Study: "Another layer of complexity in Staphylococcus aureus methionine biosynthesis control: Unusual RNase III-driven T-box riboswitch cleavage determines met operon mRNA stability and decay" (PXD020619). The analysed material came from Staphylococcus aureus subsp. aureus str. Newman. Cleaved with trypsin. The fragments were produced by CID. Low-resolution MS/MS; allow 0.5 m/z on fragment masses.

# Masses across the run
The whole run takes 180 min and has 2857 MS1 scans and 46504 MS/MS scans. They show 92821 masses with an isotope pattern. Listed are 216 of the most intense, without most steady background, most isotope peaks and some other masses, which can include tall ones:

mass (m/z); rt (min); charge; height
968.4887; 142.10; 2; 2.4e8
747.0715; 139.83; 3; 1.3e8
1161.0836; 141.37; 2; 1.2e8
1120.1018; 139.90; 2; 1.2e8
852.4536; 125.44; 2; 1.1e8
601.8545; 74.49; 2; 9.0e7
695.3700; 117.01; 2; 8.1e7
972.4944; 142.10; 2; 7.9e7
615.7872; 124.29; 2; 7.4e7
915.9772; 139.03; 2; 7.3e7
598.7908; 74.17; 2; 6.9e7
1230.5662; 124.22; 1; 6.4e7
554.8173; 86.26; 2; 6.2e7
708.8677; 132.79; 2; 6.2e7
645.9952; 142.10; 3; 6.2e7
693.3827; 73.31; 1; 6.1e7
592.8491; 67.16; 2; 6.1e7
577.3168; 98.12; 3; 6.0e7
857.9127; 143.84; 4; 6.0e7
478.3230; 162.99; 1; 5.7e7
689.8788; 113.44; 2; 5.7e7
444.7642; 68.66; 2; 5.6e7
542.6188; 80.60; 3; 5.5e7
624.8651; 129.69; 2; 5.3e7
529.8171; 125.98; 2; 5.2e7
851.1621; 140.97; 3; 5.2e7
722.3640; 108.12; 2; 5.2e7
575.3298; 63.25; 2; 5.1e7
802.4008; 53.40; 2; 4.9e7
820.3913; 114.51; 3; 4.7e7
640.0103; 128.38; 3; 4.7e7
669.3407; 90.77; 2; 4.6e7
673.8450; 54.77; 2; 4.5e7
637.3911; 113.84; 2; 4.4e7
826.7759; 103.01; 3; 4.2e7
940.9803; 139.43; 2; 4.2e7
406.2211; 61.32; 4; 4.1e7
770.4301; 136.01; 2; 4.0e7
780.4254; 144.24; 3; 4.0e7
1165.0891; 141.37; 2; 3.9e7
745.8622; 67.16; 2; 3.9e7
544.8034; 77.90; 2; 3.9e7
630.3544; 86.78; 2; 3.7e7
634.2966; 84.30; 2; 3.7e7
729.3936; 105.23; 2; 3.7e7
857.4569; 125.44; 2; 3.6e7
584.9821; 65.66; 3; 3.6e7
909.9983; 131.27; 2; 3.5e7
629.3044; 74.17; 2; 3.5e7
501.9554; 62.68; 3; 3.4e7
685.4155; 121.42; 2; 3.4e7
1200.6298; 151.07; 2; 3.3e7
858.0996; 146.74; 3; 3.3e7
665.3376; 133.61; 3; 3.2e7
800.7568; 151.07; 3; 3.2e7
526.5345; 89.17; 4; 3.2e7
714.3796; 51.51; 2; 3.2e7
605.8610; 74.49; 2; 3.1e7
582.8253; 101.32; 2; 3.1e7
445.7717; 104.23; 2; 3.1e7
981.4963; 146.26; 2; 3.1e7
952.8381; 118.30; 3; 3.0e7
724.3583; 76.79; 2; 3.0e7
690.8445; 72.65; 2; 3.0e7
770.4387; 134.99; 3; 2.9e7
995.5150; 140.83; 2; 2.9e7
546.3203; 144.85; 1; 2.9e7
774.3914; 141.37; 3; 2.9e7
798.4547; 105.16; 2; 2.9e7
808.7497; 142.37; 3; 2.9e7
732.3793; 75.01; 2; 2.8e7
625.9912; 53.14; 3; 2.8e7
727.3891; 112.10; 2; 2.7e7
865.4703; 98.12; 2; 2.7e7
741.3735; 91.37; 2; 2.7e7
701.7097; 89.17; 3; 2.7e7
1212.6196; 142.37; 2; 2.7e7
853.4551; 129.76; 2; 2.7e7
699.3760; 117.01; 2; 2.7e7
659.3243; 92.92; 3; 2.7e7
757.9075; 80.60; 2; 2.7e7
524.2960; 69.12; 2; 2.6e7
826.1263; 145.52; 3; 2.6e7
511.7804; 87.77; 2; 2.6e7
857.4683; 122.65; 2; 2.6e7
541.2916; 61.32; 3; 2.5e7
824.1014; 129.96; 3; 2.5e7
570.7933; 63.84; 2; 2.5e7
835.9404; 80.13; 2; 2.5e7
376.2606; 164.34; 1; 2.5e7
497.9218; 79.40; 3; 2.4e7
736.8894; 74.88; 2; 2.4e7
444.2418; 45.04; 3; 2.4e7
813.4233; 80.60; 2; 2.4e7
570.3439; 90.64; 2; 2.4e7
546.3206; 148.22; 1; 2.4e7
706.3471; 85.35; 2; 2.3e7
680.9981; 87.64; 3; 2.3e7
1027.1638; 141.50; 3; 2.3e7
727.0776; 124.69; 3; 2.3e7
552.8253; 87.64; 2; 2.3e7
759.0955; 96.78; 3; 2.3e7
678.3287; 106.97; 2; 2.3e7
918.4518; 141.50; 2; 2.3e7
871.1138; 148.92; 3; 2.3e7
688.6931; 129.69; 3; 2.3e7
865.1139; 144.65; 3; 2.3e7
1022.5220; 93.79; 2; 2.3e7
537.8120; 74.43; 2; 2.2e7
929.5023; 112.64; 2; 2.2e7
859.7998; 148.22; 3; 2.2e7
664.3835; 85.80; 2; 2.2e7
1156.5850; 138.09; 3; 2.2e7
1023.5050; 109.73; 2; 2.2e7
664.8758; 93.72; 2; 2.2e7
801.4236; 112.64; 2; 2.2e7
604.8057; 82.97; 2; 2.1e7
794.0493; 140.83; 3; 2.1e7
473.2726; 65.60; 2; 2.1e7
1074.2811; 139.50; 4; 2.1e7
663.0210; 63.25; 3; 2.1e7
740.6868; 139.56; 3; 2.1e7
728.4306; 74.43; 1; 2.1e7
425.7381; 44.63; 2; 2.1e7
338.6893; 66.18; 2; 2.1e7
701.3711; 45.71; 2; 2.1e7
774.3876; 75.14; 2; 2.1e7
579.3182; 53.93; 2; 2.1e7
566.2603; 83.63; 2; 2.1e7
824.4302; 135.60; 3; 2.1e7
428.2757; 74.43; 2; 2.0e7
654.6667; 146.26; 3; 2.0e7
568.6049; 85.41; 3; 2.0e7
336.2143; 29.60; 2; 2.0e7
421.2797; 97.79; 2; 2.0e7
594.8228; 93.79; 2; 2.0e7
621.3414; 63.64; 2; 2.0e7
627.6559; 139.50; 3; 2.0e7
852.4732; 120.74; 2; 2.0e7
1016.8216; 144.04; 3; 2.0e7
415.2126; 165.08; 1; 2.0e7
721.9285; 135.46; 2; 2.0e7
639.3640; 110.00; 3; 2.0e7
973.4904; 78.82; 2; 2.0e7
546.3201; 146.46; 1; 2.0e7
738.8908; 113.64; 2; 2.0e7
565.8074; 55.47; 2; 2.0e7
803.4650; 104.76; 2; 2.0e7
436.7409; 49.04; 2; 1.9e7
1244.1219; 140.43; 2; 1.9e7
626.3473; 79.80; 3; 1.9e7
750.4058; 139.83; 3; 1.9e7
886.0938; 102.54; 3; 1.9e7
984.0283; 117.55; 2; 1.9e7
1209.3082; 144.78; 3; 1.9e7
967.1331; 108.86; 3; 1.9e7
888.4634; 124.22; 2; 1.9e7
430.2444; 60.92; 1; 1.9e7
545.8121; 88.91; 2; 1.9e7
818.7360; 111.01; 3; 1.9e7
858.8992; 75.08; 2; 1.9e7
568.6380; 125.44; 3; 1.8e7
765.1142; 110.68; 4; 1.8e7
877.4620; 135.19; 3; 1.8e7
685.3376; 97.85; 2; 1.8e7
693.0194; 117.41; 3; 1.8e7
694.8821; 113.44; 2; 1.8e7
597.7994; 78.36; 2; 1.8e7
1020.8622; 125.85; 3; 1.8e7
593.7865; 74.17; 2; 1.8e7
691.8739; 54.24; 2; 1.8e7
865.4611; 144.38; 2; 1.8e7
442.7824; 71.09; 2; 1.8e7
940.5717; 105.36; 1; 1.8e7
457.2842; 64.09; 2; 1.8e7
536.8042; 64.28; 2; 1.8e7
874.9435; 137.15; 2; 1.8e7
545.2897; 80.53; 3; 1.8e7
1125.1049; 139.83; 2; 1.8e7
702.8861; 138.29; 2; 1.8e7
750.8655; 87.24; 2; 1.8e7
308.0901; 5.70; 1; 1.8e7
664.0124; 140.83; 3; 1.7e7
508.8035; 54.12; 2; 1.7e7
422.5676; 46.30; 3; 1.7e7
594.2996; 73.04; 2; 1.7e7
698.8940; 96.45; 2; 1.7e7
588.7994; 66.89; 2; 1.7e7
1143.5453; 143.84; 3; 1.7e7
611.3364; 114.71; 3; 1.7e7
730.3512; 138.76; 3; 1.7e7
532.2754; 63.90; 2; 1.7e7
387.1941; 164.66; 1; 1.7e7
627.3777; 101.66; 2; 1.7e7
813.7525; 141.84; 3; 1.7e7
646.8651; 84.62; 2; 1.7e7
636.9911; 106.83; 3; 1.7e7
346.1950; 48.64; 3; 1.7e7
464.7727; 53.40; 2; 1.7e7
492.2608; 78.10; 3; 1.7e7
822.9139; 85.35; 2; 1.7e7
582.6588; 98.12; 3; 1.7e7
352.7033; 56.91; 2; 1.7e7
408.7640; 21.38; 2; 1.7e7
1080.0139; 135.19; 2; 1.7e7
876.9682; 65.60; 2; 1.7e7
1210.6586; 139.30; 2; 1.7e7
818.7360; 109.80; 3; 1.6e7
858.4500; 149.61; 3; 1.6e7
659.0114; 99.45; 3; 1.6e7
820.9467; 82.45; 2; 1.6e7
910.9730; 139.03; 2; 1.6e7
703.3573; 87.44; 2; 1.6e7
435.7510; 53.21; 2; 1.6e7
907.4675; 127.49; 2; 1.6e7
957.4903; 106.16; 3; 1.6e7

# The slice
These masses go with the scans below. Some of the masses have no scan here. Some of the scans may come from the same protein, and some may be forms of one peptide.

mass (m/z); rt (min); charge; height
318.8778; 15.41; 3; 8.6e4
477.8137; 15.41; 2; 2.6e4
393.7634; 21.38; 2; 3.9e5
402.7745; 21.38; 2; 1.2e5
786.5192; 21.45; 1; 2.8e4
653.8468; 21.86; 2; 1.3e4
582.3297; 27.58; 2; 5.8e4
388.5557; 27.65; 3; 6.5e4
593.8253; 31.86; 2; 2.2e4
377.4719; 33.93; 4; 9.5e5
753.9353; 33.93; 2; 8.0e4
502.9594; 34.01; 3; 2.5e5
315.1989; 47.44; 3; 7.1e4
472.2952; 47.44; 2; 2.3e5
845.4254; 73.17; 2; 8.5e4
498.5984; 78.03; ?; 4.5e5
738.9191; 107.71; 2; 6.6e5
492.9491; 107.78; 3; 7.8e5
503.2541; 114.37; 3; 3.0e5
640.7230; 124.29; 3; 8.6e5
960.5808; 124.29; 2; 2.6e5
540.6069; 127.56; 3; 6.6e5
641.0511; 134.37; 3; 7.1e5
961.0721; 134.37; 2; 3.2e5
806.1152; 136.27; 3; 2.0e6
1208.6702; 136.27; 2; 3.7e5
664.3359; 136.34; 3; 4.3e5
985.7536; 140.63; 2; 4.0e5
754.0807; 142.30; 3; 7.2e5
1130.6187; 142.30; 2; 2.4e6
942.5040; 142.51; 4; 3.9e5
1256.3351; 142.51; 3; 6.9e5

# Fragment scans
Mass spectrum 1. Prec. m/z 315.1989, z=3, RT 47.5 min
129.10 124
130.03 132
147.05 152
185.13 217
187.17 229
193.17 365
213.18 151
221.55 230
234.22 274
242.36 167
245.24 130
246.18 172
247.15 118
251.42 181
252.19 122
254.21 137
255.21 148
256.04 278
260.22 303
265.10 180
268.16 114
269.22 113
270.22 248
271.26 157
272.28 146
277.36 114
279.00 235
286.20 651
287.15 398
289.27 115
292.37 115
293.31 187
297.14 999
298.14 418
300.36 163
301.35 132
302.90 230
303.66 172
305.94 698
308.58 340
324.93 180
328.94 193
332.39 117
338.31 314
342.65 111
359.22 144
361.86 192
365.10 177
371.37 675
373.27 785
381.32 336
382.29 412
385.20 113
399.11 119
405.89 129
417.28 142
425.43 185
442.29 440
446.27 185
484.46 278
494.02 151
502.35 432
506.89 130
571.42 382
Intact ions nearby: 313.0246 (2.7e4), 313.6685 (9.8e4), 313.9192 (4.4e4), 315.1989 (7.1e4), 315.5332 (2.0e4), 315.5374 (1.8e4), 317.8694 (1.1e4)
ID: KEIAEILK (99%)
Ion assignments: 147.05 = y(1), 260.22 = y(2), 373.27 = y(3), 502.35 = y(4), 371.37 = b(3), 442.29 = b(4), 571.42 = b(5), 286.20 = b(5)²⁺, 129.10 = y(1)-H2O

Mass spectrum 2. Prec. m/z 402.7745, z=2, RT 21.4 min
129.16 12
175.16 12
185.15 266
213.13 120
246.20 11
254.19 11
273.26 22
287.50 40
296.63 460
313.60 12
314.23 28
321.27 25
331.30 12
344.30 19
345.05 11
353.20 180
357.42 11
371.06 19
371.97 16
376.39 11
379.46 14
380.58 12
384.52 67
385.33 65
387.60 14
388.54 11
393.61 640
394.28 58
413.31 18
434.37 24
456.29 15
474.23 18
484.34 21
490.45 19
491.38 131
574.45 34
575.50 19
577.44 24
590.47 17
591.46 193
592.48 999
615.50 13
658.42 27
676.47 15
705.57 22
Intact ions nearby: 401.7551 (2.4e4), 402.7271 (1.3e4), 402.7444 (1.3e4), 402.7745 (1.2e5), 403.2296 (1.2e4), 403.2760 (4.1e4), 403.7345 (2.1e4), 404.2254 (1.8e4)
ID: VITGLK[Label:13C(6)15N(2)]R[Label:13C(6)15N(4)] (99%)
Ion assignments: 321.27 = y(2), 434.37 = y(3), 491.38 = y(4), 592.48 = y(5), 296.63 = y(5)²⁺, 705.57 = y(6), 213.13 = b(2), 314.23 = b(3), 484.34 = b(5), 574.45 = y(5)-H2O, 353.20 = b(4)-H2O, 185.15 = y(1) or a(2), 393.61 = precursor-H2O²⁺

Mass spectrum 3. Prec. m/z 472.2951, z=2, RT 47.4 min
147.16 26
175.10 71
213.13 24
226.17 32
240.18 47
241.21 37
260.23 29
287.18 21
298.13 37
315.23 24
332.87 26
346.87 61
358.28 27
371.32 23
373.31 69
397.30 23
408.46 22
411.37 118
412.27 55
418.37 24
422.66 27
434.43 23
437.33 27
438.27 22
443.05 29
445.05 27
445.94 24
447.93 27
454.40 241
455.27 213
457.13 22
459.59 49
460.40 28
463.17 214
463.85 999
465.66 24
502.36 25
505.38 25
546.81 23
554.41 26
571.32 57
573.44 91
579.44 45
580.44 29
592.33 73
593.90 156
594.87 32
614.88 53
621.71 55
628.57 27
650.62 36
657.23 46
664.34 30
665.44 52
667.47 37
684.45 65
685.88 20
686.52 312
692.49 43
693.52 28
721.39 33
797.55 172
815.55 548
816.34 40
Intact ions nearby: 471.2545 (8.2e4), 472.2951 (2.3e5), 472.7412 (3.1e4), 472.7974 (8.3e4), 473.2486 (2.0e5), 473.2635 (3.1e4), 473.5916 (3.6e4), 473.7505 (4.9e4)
The same neutral mass as scan 1, at another charge and at about the same time. Recurring here: scan 1's b(3), b(5), y(1), y(2), y(3) and y(4).
ID: KEIAEILK (99%)
Ion assignments: 147.16 = y(1), 260.23 = y(2), 373.31 = y(3), 502.36 = y(4), 573.44 = y(5), 686.52 = y(6), 815.55 = y(7), 371.32 = b(3), 571.32 = b(5), 684.45 = b(6), 797.55 = b(7), 240.18 = b(2)-H2O, 554.41 = b(5)-NH3, 667.47 = b(6)-NH3, 463.17 = precursor-H2O²⁺

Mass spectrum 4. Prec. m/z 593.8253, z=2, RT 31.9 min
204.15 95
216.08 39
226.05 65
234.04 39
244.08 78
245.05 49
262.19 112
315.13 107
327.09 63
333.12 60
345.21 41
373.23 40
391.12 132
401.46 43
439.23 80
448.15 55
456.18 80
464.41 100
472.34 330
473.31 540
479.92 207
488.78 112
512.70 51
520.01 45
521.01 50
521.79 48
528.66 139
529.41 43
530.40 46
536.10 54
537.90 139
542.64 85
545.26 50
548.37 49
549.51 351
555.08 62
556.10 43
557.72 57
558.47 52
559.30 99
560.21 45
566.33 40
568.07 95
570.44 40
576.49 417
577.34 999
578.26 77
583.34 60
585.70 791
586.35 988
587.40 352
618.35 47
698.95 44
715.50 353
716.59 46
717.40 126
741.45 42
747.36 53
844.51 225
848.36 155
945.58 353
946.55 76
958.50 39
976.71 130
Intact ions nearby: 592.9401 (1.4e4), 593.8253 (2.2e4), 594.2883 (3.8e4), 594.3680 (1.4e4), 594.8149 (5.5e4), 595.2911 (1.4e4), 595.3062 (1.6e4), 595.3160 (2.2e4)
ID: no reliable match

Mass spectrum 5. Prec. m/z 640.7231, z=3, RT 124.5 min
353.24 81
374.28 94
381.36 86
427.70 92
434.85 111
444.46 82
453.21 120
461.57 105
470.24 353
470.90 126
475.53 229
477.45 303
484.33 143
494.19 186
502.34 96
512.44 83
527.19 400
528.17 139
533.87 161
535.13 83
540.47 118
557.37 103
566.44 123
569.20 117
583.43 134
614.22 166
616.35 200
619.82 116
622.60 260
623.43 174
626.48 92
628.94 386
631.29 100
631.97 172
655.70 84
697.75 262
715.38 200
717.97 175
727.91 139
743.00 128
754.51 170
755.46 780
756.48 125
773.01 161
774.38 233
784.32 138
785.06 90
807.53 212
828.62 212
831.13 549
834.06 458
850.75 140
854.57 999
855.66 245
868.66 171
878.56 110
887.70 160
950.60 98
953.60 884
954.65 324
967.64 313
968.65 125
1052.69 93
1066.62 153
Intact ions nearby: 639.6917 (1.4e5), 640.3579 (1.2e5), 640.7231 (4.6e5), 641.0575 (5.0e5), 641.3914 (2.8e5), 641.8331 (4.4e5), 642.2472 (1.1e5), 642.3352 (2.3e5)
ID: DKLAVIGNGVVVDPVALLK (99%)
Ion assignments: 444.46 = y(4), 755.46 = y(7), 854.57 = y(8), 953.60 = y(9), 477.45 = y(9)²⁺, 1052.69 = y(10), 527.19 = y(10)²⁺, 697.75 = y(14)²⁺, 434.85 = b(9)²⁺, 967.64 = b(10), 484.33 = b(10)²⁺, 1066.62 = b(11), 533.87 = b(11)²⁺, 583.43 = b(12)²⁺, 831.13 = b(17)²⁺, 887.70 = b(18)²⁺, 756.48 = y(7) iso1, 855.66 = y(8) iso1, 954.65 = y(9) iso1, 968.65 = b(10) iso1

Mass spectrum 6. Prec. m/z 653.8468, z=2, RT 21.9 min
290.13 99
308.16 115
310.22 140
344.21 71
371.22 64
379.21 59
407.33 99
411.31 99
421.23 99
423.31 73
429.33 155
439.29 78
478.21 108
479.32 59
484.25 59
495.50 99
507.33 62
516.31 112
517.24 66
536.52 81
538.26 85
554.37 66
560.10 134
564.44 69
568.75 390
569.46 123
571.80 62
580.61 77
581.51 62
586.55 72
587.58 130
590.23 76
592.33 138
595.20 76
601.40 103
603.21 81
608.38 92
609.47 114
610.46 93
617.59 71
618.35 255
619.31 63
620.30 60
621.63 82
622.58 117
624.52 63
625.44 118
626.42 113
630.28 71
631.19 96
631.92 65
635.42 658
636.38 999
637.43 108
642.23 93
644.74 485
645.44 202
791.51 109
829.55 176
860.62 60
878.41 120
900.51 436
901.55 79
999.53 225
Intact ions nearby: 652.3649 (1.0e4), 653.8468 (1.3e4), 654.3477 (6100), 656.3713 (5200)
ID: GLHVANQASPNAK (99%)
Ion assignments: 429.33 = y(4), 516.31 = y(5), 829.55 = y(8), 900.51 = y(9), 999.53 = y(10), 568.75 = y(11)²⁺, 625.44 = y(12)²⁺, 308.16 = b(3), 407.33 = b(4), 478.21 = b(5), 592.33 = b(6), 791.51 = b(8), 878.41 = b(9), 411.31 = y(4)-H2O, 290.13 = b(3)-H2O, 860.62 = b(9)-H2O, 379.21 = a(4), 564.44 = a(6), 644.74 = precursor-H2O²⁺, 901.55 = y(9) iso1

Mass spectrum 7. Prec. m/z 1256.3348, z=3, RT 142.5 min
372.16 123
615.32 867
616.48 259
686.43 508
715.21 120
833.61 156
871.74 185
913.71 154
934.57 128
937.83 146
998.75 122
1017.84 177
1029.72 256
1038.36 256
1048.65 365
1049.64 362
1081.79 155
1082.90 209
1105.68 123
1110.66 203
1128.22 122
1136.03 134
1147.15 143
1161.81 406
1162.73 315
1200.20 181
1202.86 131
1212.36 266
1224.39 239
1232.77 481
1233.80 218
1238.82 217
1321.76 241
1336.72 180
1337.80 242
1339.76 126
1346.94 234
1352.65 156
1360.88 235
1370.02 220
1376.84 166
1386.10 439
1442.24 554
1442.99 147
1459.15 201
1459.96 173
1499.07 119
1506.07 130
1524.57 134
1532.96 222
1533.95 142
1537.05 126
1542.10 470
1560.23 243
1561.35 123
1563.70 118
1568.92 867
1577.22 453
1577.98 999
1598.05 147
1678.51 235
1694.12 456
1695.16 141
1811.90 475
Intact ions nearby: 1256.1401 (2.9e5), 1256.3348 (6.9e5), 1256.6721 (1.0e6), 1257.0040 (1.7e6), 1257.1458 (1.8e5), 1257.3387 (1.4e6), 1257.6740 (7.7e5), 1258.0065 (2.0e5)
ID: ALNDETLQIELEKPVPYINQLLALNTFAPQNEK (90%)
Ion assignments: 615.32 = y(5), 686.43 = y(6), 833.61 = y(7), 934.57 = y(8), 1048.65 = y(9), 1161.81 = y(10), 1232.77 = y(11), 1136.03 = y(20)²⁺, 1442.24 = y(25)²⁺, 1506.07 = y(26)²⁺, 998.75 = b(9), 1694.12 = b(15), 1577.22 = b(28)²⁺, 1110.66 = b(10)-NH3, 1577.98 = b(14)-NH3, 1202.86 = b(21)-H2O²⁺, 1459.15 = b(26)-H2O²⁺ or y(13), 616.48 = y(5) iso1, 1162.73 = y(10) iso1, 1233.80 = y(11) iso1, 1695.16 = b(15) iso1

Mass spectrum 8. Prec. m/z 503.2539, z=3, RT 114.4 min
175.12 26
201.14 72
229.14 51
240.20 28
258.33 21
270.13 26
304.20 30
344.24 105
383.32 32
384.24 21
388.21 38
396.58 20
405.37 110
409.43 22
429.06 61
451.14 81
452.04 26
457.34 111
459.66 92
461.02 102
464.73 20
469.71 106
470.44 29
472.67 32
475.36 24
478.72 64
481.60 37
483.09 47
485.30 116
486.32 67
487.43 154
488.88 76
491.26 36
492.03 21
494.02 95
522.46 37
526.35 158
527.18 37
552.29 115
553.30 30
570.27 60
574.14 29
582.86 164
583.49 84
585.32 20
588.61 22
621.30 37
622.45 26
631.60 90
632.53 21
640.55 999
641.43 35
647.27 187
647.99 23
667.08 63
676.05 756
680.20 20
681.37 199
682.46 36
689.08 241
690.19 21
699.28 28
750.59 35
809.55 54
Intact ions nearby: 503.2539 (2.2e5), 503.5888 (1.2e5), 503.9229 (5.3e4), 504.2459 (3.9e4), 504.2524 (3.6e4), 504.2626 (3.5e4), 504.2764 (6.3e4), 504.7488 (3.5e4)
ID: [Delta:H(2)C(2)]-MADLLEKETFER (85%) or something else (15%)
Ion assignments: 175.12 = y(1), 304.20 = y(2), 552.29 = y(4), 681.37 = y(5), 526.35 = y(8)²⁺, 582.86 = y(9)²⁺, 640.55 = y(10)²⁺, 676.05 = y(11)²⁺, 229.14 = b(2), 344.24 = b(3), 457.34 = b(4), 570.27 = b(5), 699.28 = b(6), 461.02 = y(7)-H2O²⁺, 631.60 = y(10)-H2O²⁺, 201.14 = a(2), 405.37 = y(6)²⁺ or b(7)-H2O²⁺, 451.14 = y(3) or y(11)³⁺, 469.71 = y(7)²⁺ or b(8)-H2O²⁺, 553.30 = y(4) iso1, 682.46 = y(5) iso1

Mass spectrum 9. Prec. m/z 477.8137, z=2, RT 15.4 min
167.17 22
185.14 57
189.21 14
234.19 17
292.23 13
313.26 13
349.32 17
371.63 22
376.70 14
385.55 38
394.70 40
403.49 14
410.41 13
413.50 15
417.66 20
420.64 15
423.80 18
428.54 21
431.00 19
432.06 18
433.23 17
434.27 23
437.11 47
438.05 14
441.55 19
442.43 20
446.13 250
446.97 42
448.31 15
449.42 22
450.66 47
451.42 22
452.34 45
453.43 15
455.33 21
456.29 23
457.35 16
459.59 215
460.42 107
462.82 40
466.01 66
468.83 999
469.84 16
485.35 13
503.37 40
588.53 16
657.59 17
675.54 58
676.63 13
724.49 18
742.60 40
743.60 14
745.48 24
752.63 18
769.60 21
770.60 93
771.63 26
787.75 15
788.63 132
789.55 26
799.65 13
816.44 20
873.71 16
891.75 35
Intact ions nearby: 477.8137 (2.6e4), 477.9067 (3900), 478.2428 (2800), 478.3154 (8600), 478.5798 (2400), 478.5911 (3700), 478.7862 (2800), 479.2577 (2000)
ID: R[Label:13C(6)15N(4)]ISK[Label:13C(6)15N(2)]PGLR[Label:13C(6)15N(4)] (99%)
Ion assignments: 185.14 = y(1), 452.34 = y(4), 675.54 = y(6), 788.63 = y(7), 503.37 = b(4), 770.60 = b(7), 167.17 = y(1)-H2O, 742.60 = a(7), 468.83 = precursor-H2O²⁺, 453.43 = y(4) iso1, 676.63 = y(6) iso1, 789.55 = y(7) iso1

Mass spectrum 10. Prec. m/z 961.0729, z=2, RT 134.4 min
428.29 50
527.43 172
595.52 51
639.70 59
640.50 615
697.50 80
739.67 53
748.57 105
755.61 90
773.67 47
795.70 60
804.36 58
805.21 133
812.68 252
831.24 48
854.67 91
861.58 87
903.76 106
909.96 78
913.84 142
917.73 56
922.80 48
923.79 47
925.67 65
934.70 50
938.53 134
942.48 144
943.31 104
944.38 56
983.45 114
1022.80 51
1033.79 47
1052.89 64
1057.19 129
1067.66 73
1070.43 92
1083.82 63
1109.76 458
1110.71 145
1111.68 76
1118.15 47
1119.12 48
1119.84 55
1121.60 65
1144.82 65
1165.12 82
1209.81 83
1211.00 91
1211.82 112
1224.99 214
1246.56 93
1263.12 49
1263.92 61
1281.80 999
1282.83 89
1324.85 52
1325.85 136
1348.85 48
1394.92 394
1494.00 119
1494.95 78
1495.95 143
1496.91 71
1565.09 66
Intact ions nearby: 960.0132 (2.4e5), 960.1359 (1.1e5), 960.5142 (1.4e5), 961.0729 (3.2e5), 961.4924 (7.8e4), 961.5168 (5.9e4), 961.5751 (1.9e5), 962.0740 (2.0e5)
Compared with scan 5, the neutral mass is about 0.98 Da heavier. Shared peaks include that scan's y(7), y(8) and y(10).
ID: DKLAVIGN[Deamidated]GVVVDPVALLK (98%)
Ion assignments: 755.61 = y(7), 854.67 = y(8), 1052.89 = y(10), 1109.76 = y(11), 1224.99 = y(12), 1281.80 = y(13), 1394.92 = y(14), 1494.00 = y(15), 1565.09 = y(16), 903.76 = y(18)²⁺, 428.29 = b(4), 527.43 = b(5), 697.50 = b(7), 812.68 = b(8), 1067.66 = b(11), 640.50 = y(6) or b(6), 1110.71 = y(11) iso1, 1282.83 = y(13) iso1, 1494.95 = y(15) iso1

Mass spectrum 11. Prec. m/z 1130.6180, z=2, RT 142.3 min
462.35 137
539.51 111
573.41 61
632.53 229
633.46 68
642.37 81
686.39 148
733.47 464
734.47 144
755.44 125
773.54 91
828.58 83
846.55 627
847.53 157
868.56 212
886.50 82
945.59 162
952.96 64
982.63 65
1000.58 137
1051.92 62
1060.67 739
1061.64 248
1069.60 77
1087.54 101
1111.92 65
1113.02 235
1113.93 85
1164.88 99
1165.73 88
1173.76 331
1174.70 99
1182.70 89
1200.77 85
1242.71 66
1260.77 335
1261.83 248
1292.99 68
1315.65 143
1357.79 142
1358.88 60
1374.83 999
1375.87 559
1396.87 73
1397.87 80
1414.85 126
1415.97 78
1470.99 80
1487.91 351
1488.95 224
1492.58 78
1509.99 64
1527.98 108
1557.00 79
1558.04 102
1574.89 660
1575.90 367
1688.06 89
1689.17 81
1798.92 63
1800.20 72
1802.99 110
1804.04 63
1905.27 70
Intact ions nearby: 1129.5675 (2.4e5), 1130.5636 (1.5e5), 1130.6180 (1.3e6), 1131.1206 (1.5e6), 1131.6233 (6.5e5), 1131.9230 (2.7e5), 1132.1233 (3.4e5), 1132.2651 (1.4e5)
ID: VSGITDLSINSIDVLTGLDTVK (99%)
Ion assignments: 462.35 = y(4), 632.53 = y(6), 733.47 = y(7), 846.55 = y(8), 945.59 = y(9), 1060.67 = y(10), 1173.76 = y(11), 1260.77 = y(12), 1374.83 = y(13), 1487.91 = y(14), 1574.89 = y(15), 1688.06 = y(16), 1802.99 = y(17), 573.41 = b(6), 686.39 = b(7), 773.54 = b(8), 886.50 = b(9), 1000.58 = b(10), 1087.54 = b(11), 1200.77 = b(12), 1315.65 = b(13), 1414.85 = b(14), 1527.98 = b(15), 1798.92 = b(18), 828.58 = y(8)-H2O, 1242.71 = y(12)-H2O, 1357.79 = y(13)-NH3, 1557.00 = y(15)-H2O, 755.44 = b(8)-H2O, 868.56 = b(9)-H2O, 982.63 = b(10)-H2O, 1069.60 = b(11)-H2O, 1182.70 = b(12)-H2O, 1396.87 = b(14)-H2O, 1397.87 = b(14)-NH3, 1509.99 = b(15)-H2O, 633.46 = y(6) iso1, 734.47 = y(7) iso1, 847.53 = y(8) iso1, 1061.64 = y(10) iso1, 1174.70 = y(11) iso1, 1261.83 = y(12) iso1, 1358.88 = y(13)-NH3 iso1, 1375.87 = y(13) iso1, 1415.97 = b(14) iso1, 1488.95 = y(14) iso1, 1575.90 = y(15) iso1, 1689.17 = y(16) iso1, 1804.04 = y(17) iso1

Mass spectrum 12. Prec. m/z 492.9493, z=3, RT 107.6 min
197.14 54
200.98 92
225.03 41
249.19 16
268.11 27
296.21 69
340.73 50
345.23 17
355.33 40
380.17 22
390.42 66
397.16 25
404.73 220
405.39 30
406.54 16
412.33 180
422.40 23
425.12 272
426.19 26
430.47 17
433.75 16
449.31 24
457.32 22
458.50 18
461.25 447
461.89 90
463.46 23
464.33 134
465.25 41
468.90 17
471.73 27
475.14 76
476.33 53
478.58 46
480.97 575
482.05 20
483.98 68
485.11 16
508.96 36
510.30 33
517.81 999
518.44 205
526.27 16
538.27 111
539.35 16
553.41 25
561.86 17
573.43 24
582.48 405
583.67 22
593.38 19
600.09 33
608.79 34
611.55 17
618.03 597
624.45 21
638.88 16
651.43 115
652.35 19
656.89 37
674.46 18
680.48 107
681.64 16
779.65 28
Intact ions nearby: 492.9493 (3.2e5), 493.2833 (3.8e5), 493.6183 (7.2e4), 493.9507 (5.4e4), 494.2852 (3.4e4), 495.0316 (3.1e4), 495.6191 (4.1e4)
ID: EIAEILKSEGFIK (99%)
Ion assignments: 464.33 = y(4), 680.48 = y(6), 340.73 = y(6)²⁺, 404.73 = y(7)²⁺, 461.25 = y(8)²⁺, 517.81 = y(9)²⁺, 582.48 = y(10)²⁺, 618.03 = y(11)²⁺, 412.33 = y(11)³⁺, 296.21 = b(3)-H2O, 425.12 = b(4)-H2O, 538.27 = b(5)-H2O, 651.43 = b(6)-H2O, 426.19 = b(4)-H2O iso1, 465.25 = y(4) iso1, 539.35 = b(5)-H2O iso1, 652.35 = b(6)-H2O iso1, 681.64 = y(6) iso1

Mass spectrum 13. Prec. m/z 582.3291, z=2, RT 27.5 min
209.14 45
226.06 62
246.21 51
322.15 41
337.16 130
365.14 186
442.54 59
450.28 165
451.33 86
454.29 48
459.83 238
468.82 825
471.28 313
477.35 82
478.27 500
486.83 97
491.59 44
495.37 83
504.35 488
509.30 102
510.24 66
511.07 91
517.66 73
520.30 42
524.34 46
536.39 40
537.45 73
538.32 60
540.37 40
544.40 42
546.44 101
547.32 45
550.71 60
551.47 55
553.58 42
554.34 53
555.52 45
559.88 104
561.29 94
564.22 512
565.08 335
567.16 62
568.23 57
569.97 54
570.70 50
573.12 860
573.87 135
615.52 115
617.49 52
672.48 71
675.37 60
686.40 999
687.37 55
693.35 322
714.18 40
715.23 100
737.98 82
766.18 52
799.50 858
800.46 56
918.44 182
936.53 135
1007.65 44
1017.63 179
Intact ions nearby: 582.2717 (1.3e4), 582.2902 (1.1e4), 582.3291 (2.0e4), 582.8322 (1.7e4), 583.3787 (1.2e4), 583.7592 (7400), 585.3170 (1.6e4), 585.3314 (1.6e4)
ID: GVAHLTNPQVK (99%)
Ion assignments: 246.21 = y(2), 471.28 = y(4), 686.40 = y(6), 799.50 = y(7), 936.53 = y(8), 468.82 = y(8)²⁺, 1007.65 = y(9), 504.35 = y(9)²⁺, 365.14 = b(4), 478.27 = b(5), 693.35 = b(7), 918.44 = b(9), 1017.63 = b(10), 509.30 = b(10)²⁺, 454.29 = y(4)-NH3, 495.37 = y(9)-H2O²⁺, 561.29 = b(6)-H2O, 675.37 = b(7)-H2O, 337.16 = a(4), 450.28 = a(5), 459.83 = b(9)²⁺ or y(8)-H2O²⁺, 573.12 = precursor-H2O²⁺, 687.37 = y(6) iso1, 800.46 = y(7) iso1

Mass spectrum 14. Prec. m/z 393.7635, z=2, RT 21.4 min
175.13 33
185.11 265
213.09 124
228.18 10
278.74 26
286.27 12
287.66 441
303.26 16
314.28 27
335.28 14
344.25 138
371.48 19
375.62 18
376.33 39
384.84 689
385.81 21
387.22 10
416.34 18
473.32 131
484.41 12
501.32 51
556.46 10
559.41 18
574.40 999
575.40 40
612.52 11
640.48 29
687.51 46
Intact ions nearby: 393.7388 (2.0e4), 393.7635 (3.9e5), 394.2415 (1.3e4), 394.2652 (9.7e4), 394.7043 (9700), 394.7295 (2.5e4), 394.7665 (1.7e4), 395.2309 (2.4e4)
Compared with scan 2, the neutral mass is about 18.02 Da lighter. The peaks in common include scan 2's b(2) and b(3). Moved by the same mass, divided by the ion's charge: scan 2's y(2) to 303.26, y(3) to 416.34, y(4) to 473.32, y(5) to 574.40, y(5)²⁺ to 287.66.
ID: VITGLKR (99%)
Ion assignments: 175.13 = y(1), 303.26 = y(2), 416.34 = y(3), 473.32 = y(4), 574.40 = y(5), 287.66 = y(5)²⁺, 687.51 = y(6), 344.25 = y(6)²⁺, 213.09 = b(2), 314.28 = b(3), 278.74 = y(5)-H2O²⁺, 185.11 = a(2), 384.84 = precursor-H2O²⁺, 575.40 = y(5) iso1

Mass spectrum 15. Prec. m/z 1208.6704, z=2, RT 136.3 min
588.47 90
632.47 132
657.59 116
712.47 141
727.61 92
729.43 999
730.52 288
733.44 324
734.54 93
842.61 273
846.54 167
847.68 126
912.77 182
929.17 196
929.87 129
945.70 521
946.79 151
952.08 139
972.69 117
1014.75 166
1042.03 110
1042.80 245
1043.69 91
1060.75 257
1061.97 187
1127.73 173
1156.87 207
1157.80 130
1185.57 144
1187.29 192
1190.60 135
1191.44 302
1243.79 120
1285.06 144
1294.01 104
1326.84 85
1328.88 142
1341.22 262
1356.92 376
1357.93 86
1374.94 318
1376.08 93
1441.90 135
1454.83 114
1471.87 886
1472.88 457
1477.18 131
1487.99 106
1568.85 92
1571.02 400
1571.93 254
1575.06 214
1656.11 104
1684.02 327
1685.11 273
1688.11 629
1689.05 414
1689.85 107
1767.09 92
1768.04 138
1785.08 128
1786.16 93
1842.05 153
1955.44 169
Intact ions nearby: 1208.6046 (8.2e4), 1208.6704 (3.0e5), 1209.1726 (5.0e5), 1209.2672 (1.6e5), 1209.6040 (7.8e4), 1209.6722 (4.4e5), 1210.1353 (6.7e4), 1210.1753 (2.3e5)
Relative to scan 11, the neutral mass is about 156.10 Da heavier. The peaks in common include scan 11's y(7), y(8), y(9), y(10), y(13), y(14), y(15) and y(16). Moved by the same mass: that scan's b(6) to 729.43 (b(7) here), b(7) to 842.61 (b(8) here), b(9) to 1042.80 (b(10) here), b(10) to 1156.87 (b(11) here), b(11) to 1243.79 (b(12) here).
ID: RVSGITDLSINSIDVLTGLDTVK (99%)
Ion assignments: 632.47 = y(6), 733.44 = y(7), 846.54 = y(8), 945.70 = y(9), 1060.75 = y(10), 1374.94 = y(13), 1487.99 = y(14), 1575.06 = y(15), 1688.11 = y(16), 729.43 = b(7), 842.61 = b(8), 1042.80 = b(10), 1156.87 = b(11), 1243.79 = b(12), 1356.92 = b(13), 1471.87 = b(14), 1571.02 = b(15), 1684.02 = b(16), 1785.08 = b(17), 1842.05 = b(18), 712.47 = b(7)-NH3, 1454.83 = b(14)-NH3, 1767.09 = b(17)-H2O, 1768.04 = b(17)-NH3, 1014.75 = a(10), 1328.88 = a(13), 1656.11 = a(16), 912.77 = b(9)-NH3 or b(18)-H2O²⁺, 730.52 = b(7) iso1, 734.54 = y(7) iso1, 946.79 = y(9) iso1, 1157.80 = b(11) iso1, 1357.93 = b(13) iso1, 1376.08 = y(13) iso1, 1472.88 = b(14) iso1, 1571.93 = b(15) iso1, 1685.11 = b(16) iso1, 1689.05 = y(16) iso1, 1786.16 = b(17) iso1

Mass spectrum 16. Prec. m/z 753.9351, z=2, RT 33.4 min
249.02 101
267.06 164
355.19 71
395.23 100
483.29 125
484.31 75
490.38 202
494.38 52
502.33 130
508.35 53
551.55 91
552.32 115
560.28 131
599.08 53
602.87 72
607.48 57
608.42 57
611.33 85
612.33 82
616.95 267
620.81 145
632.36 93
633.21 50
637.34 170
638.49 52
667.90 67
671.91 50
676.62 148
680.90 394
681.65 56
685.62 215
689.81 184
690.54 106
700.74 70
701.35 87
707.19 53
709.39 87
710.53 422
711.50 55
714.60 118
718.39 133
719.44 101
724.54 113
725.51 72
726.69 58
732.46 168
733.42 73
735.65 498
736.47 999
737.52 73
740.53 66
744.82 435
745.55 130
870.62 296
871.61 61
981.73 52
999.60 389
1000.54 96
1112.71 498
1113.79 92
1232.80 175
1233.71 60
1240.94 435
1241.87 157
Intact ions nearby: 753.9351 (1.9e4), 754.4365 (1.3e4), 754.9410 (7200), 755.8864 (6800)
ID: HEKLELPASNIKK (99%)
Ion assignments: 502.33 = y(4), 870.62 = y(8), 999.60 = y(9), 1112.71 = y(10), 1240.94 = y(11), 620.81 = y(11)²⁺, 685.62 = y(12)²⁺, 267.06 = b(2), 395.23 = b(3), 508.35 = b(4), 637.34 = b(5), 560.28 = b(10)²⁺, 1232.80 = b(11), 616.95 = b(11)²⁺, 680.90 = b(12)²⁺, 740.53 = y(7)-NH3, 981.73 = y(9)-H2O, 676.62 = y(12)-H2O²⁺, 490.38 = b(4)-H2O, 732.46 = b(6)-H2O, 744.82 = precursor-H2O²⁺, 638.49 = b(5) iso1, 871.61 = y(8) iso1, 1000.54 = y(9) iso1, 1113.79 = y(10) iso1, 1233.71 = b(11) iso1, 1241.87 = y(11) iso1

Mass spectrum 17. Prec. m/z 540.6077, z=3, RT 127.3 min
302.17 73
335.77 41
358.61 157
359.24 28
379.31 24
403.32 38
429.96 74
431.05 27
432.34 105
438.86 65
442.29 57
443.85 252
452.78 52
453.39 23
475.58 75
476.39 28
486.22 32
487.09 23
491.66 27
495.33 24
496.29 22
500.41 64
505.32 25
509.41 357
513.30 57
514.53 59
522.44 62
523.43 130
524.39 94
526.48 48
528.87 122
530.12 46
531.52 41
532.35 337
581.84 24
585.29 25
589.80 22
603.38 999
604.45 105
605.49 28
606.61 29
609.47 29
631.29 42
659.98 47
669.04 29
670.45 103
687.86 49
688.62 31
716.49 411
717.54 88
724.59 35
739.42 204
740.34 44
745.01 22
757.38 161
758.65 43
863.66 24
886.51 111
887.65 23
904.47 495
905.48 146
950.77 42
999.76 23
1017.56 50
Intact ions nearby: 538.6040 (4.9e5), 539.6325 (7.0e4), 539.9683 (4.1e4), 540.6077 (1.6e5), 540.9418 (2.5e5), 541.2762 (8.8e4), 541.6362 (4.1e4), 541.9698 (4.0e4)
ID: unknown

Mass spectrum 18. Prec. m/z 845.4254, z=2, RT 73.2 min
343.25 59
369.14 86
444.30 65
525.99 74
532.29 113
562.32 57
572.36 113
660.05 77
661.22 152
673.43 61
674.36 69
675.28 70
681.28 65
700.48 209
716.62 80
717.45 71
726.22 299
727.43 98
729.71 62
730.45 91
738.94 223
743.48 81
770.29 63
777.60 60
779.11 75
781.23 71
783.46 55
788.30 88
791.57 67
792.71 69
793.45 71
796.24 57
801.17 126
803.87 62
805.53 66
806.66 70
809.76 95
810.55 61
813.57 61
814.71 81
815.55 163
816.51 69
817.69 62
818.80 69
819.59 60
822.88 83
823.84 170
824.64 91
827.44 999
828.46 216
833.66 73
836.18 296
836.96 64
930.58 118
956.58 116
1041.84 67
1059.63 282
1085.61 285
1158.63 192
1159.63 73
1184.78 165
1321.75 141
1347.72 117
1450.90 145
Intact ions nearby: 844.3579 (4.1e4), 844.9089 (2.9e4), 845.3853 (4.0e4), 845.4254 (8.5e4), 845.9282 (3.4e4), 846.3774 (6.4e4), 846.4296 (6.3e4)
ID: [Delta:H(2)C(2)]-NVEYVEDDKQGVLR (70%) or something else (30%)
Ion assignments: 444.30 = y(4), 572.36 = y(5), 700.48 = y(6), 815.55 = y(7), 930.58 = y(8), 1059.63 = y(9), 1158.63 = y(10), 1321.75 = y(11), 1450.90 = y(12), 726.22 = y(12)²⁺, 369.14 = b(3), 532.29 = b(4), 743.48 = b(6)-NH3, 816.51 = y(7) iso1, 1159.63 = y(10) iso1

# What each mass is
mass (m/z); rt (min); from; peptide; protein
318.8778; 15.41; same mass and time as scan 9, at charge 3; R[Label:13C(6)15N(4)]ISK[Label:13C(6)15N(2)]PGLR[Label:13C(6)15N(4)]; rpsH
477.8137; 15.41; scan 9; R[Label:13C(6)15N(4)]ISK[Label:13C(6)15N(2)]PGLR[Label:13C(6)15N(4)]; rpsH
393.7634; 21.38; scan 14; VITGLKR; rpsH
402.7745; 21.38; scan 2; VITGLK[Label:13C(6)15N(2)]R[Label:13C(6)15N(4)]; rpsH
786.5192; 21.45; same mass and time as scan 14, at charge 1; VITGLKR; rpsH
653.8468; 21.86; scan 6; GLHVANQASPNAK; Uncharacterized protein (A0A0H3KEM7)
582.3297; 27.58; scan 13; GVAHLTNPQVK; Uncharacterized protein (A0A0H3K7T7)
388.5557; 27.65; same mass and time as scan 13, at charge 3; GVAHLTNPQVK; Uncharacterized protein (A0A0H3K7T7)
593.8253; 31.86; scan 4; unknown; -
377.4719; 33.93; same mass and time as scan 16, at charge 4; HEKLELPASNIKK; rpsH
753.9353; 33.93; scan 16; HEKLELPASNIKK; rpsH
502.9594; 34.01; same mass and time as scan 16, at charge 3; HEKLELPASNIKK; rpsH
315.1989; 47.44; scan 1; KEIAEILK; rpsH
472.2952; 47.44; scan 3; KEIAEILK; rpsH
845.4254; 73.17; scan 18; [Delta:H(2)C(2)]-NVEYVEDDKQGVLR (uncertain); rpsH, if the peptide is right
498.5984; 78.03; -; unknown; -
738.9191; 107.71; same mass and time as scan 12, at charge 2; EIAEILKSEGFIK; rpsH
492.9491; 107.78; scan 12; EIAEILKSEGFIK; rpsH
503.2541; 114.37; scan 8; [Delta:H(2)C(2)]-MADLLEKETFER; purA
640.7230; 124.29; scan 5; DKLAVIGNGVVVDPVALLK; purA
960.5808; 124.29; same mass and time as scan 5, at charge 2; DKLAVIGNGVVVDPVALLK; purA
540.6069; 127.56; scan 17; unknown; -
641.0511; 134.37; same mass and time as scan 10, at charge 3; DKLAVIGN[Deamidated]GVVVDPVALLK; purA
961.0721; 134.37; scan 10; DKLAVIGN[Deamidated]GVVVDPVALLK; purA
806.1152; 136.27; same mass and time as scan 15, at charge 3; RVSGITDLSINSIDVLTGLDTVK; purA
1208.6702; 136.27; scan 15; RVSGITDLSINSIDVLTGLDTVK; purA
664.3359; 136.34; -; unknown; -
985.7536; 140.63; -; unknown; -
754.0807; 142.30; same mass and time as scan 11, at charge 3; VSGITDLSINSIDVLTGLDTVK; purA
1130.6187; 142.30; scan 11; VSGITDLSINSIDVLTGLDTVK; purA
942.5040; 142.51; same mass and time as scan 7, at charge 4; ALNDETLQIELEKPVPYINQLLALNTFAPQNEK; Uncharacterized protein (A0A0H3K7T7)
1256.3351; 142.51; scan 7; ALNDETLQIELEKPVPYINQLLALNTFAPQNEK; Uncharacterized protein (A0A0H3K7T7)

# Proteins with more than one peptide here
- Scans 1, 2, 3, 9, 12, 14 and 16: 5 peptides of Small ribosomal subunit protein uS8 (rpsH, A6QJ78). These scans cover residues 22-47 and 73-86 of its 132 residues. Scan 18 may belong here too.
- Scans 5, 8, 10, 11 and 15: 4 peptides of Adenylosuccinate synthetase (purA, P65884). These scans cover residues 63-81, 147-158 and 319-341 of its 427 residues.
- Scans 7 and 13: 2 peptides of Uncharacterized protein (NWMN_0860, A0A0H3K7T7). These scans cover residues 158-190 and 510-520 of its 551 residues.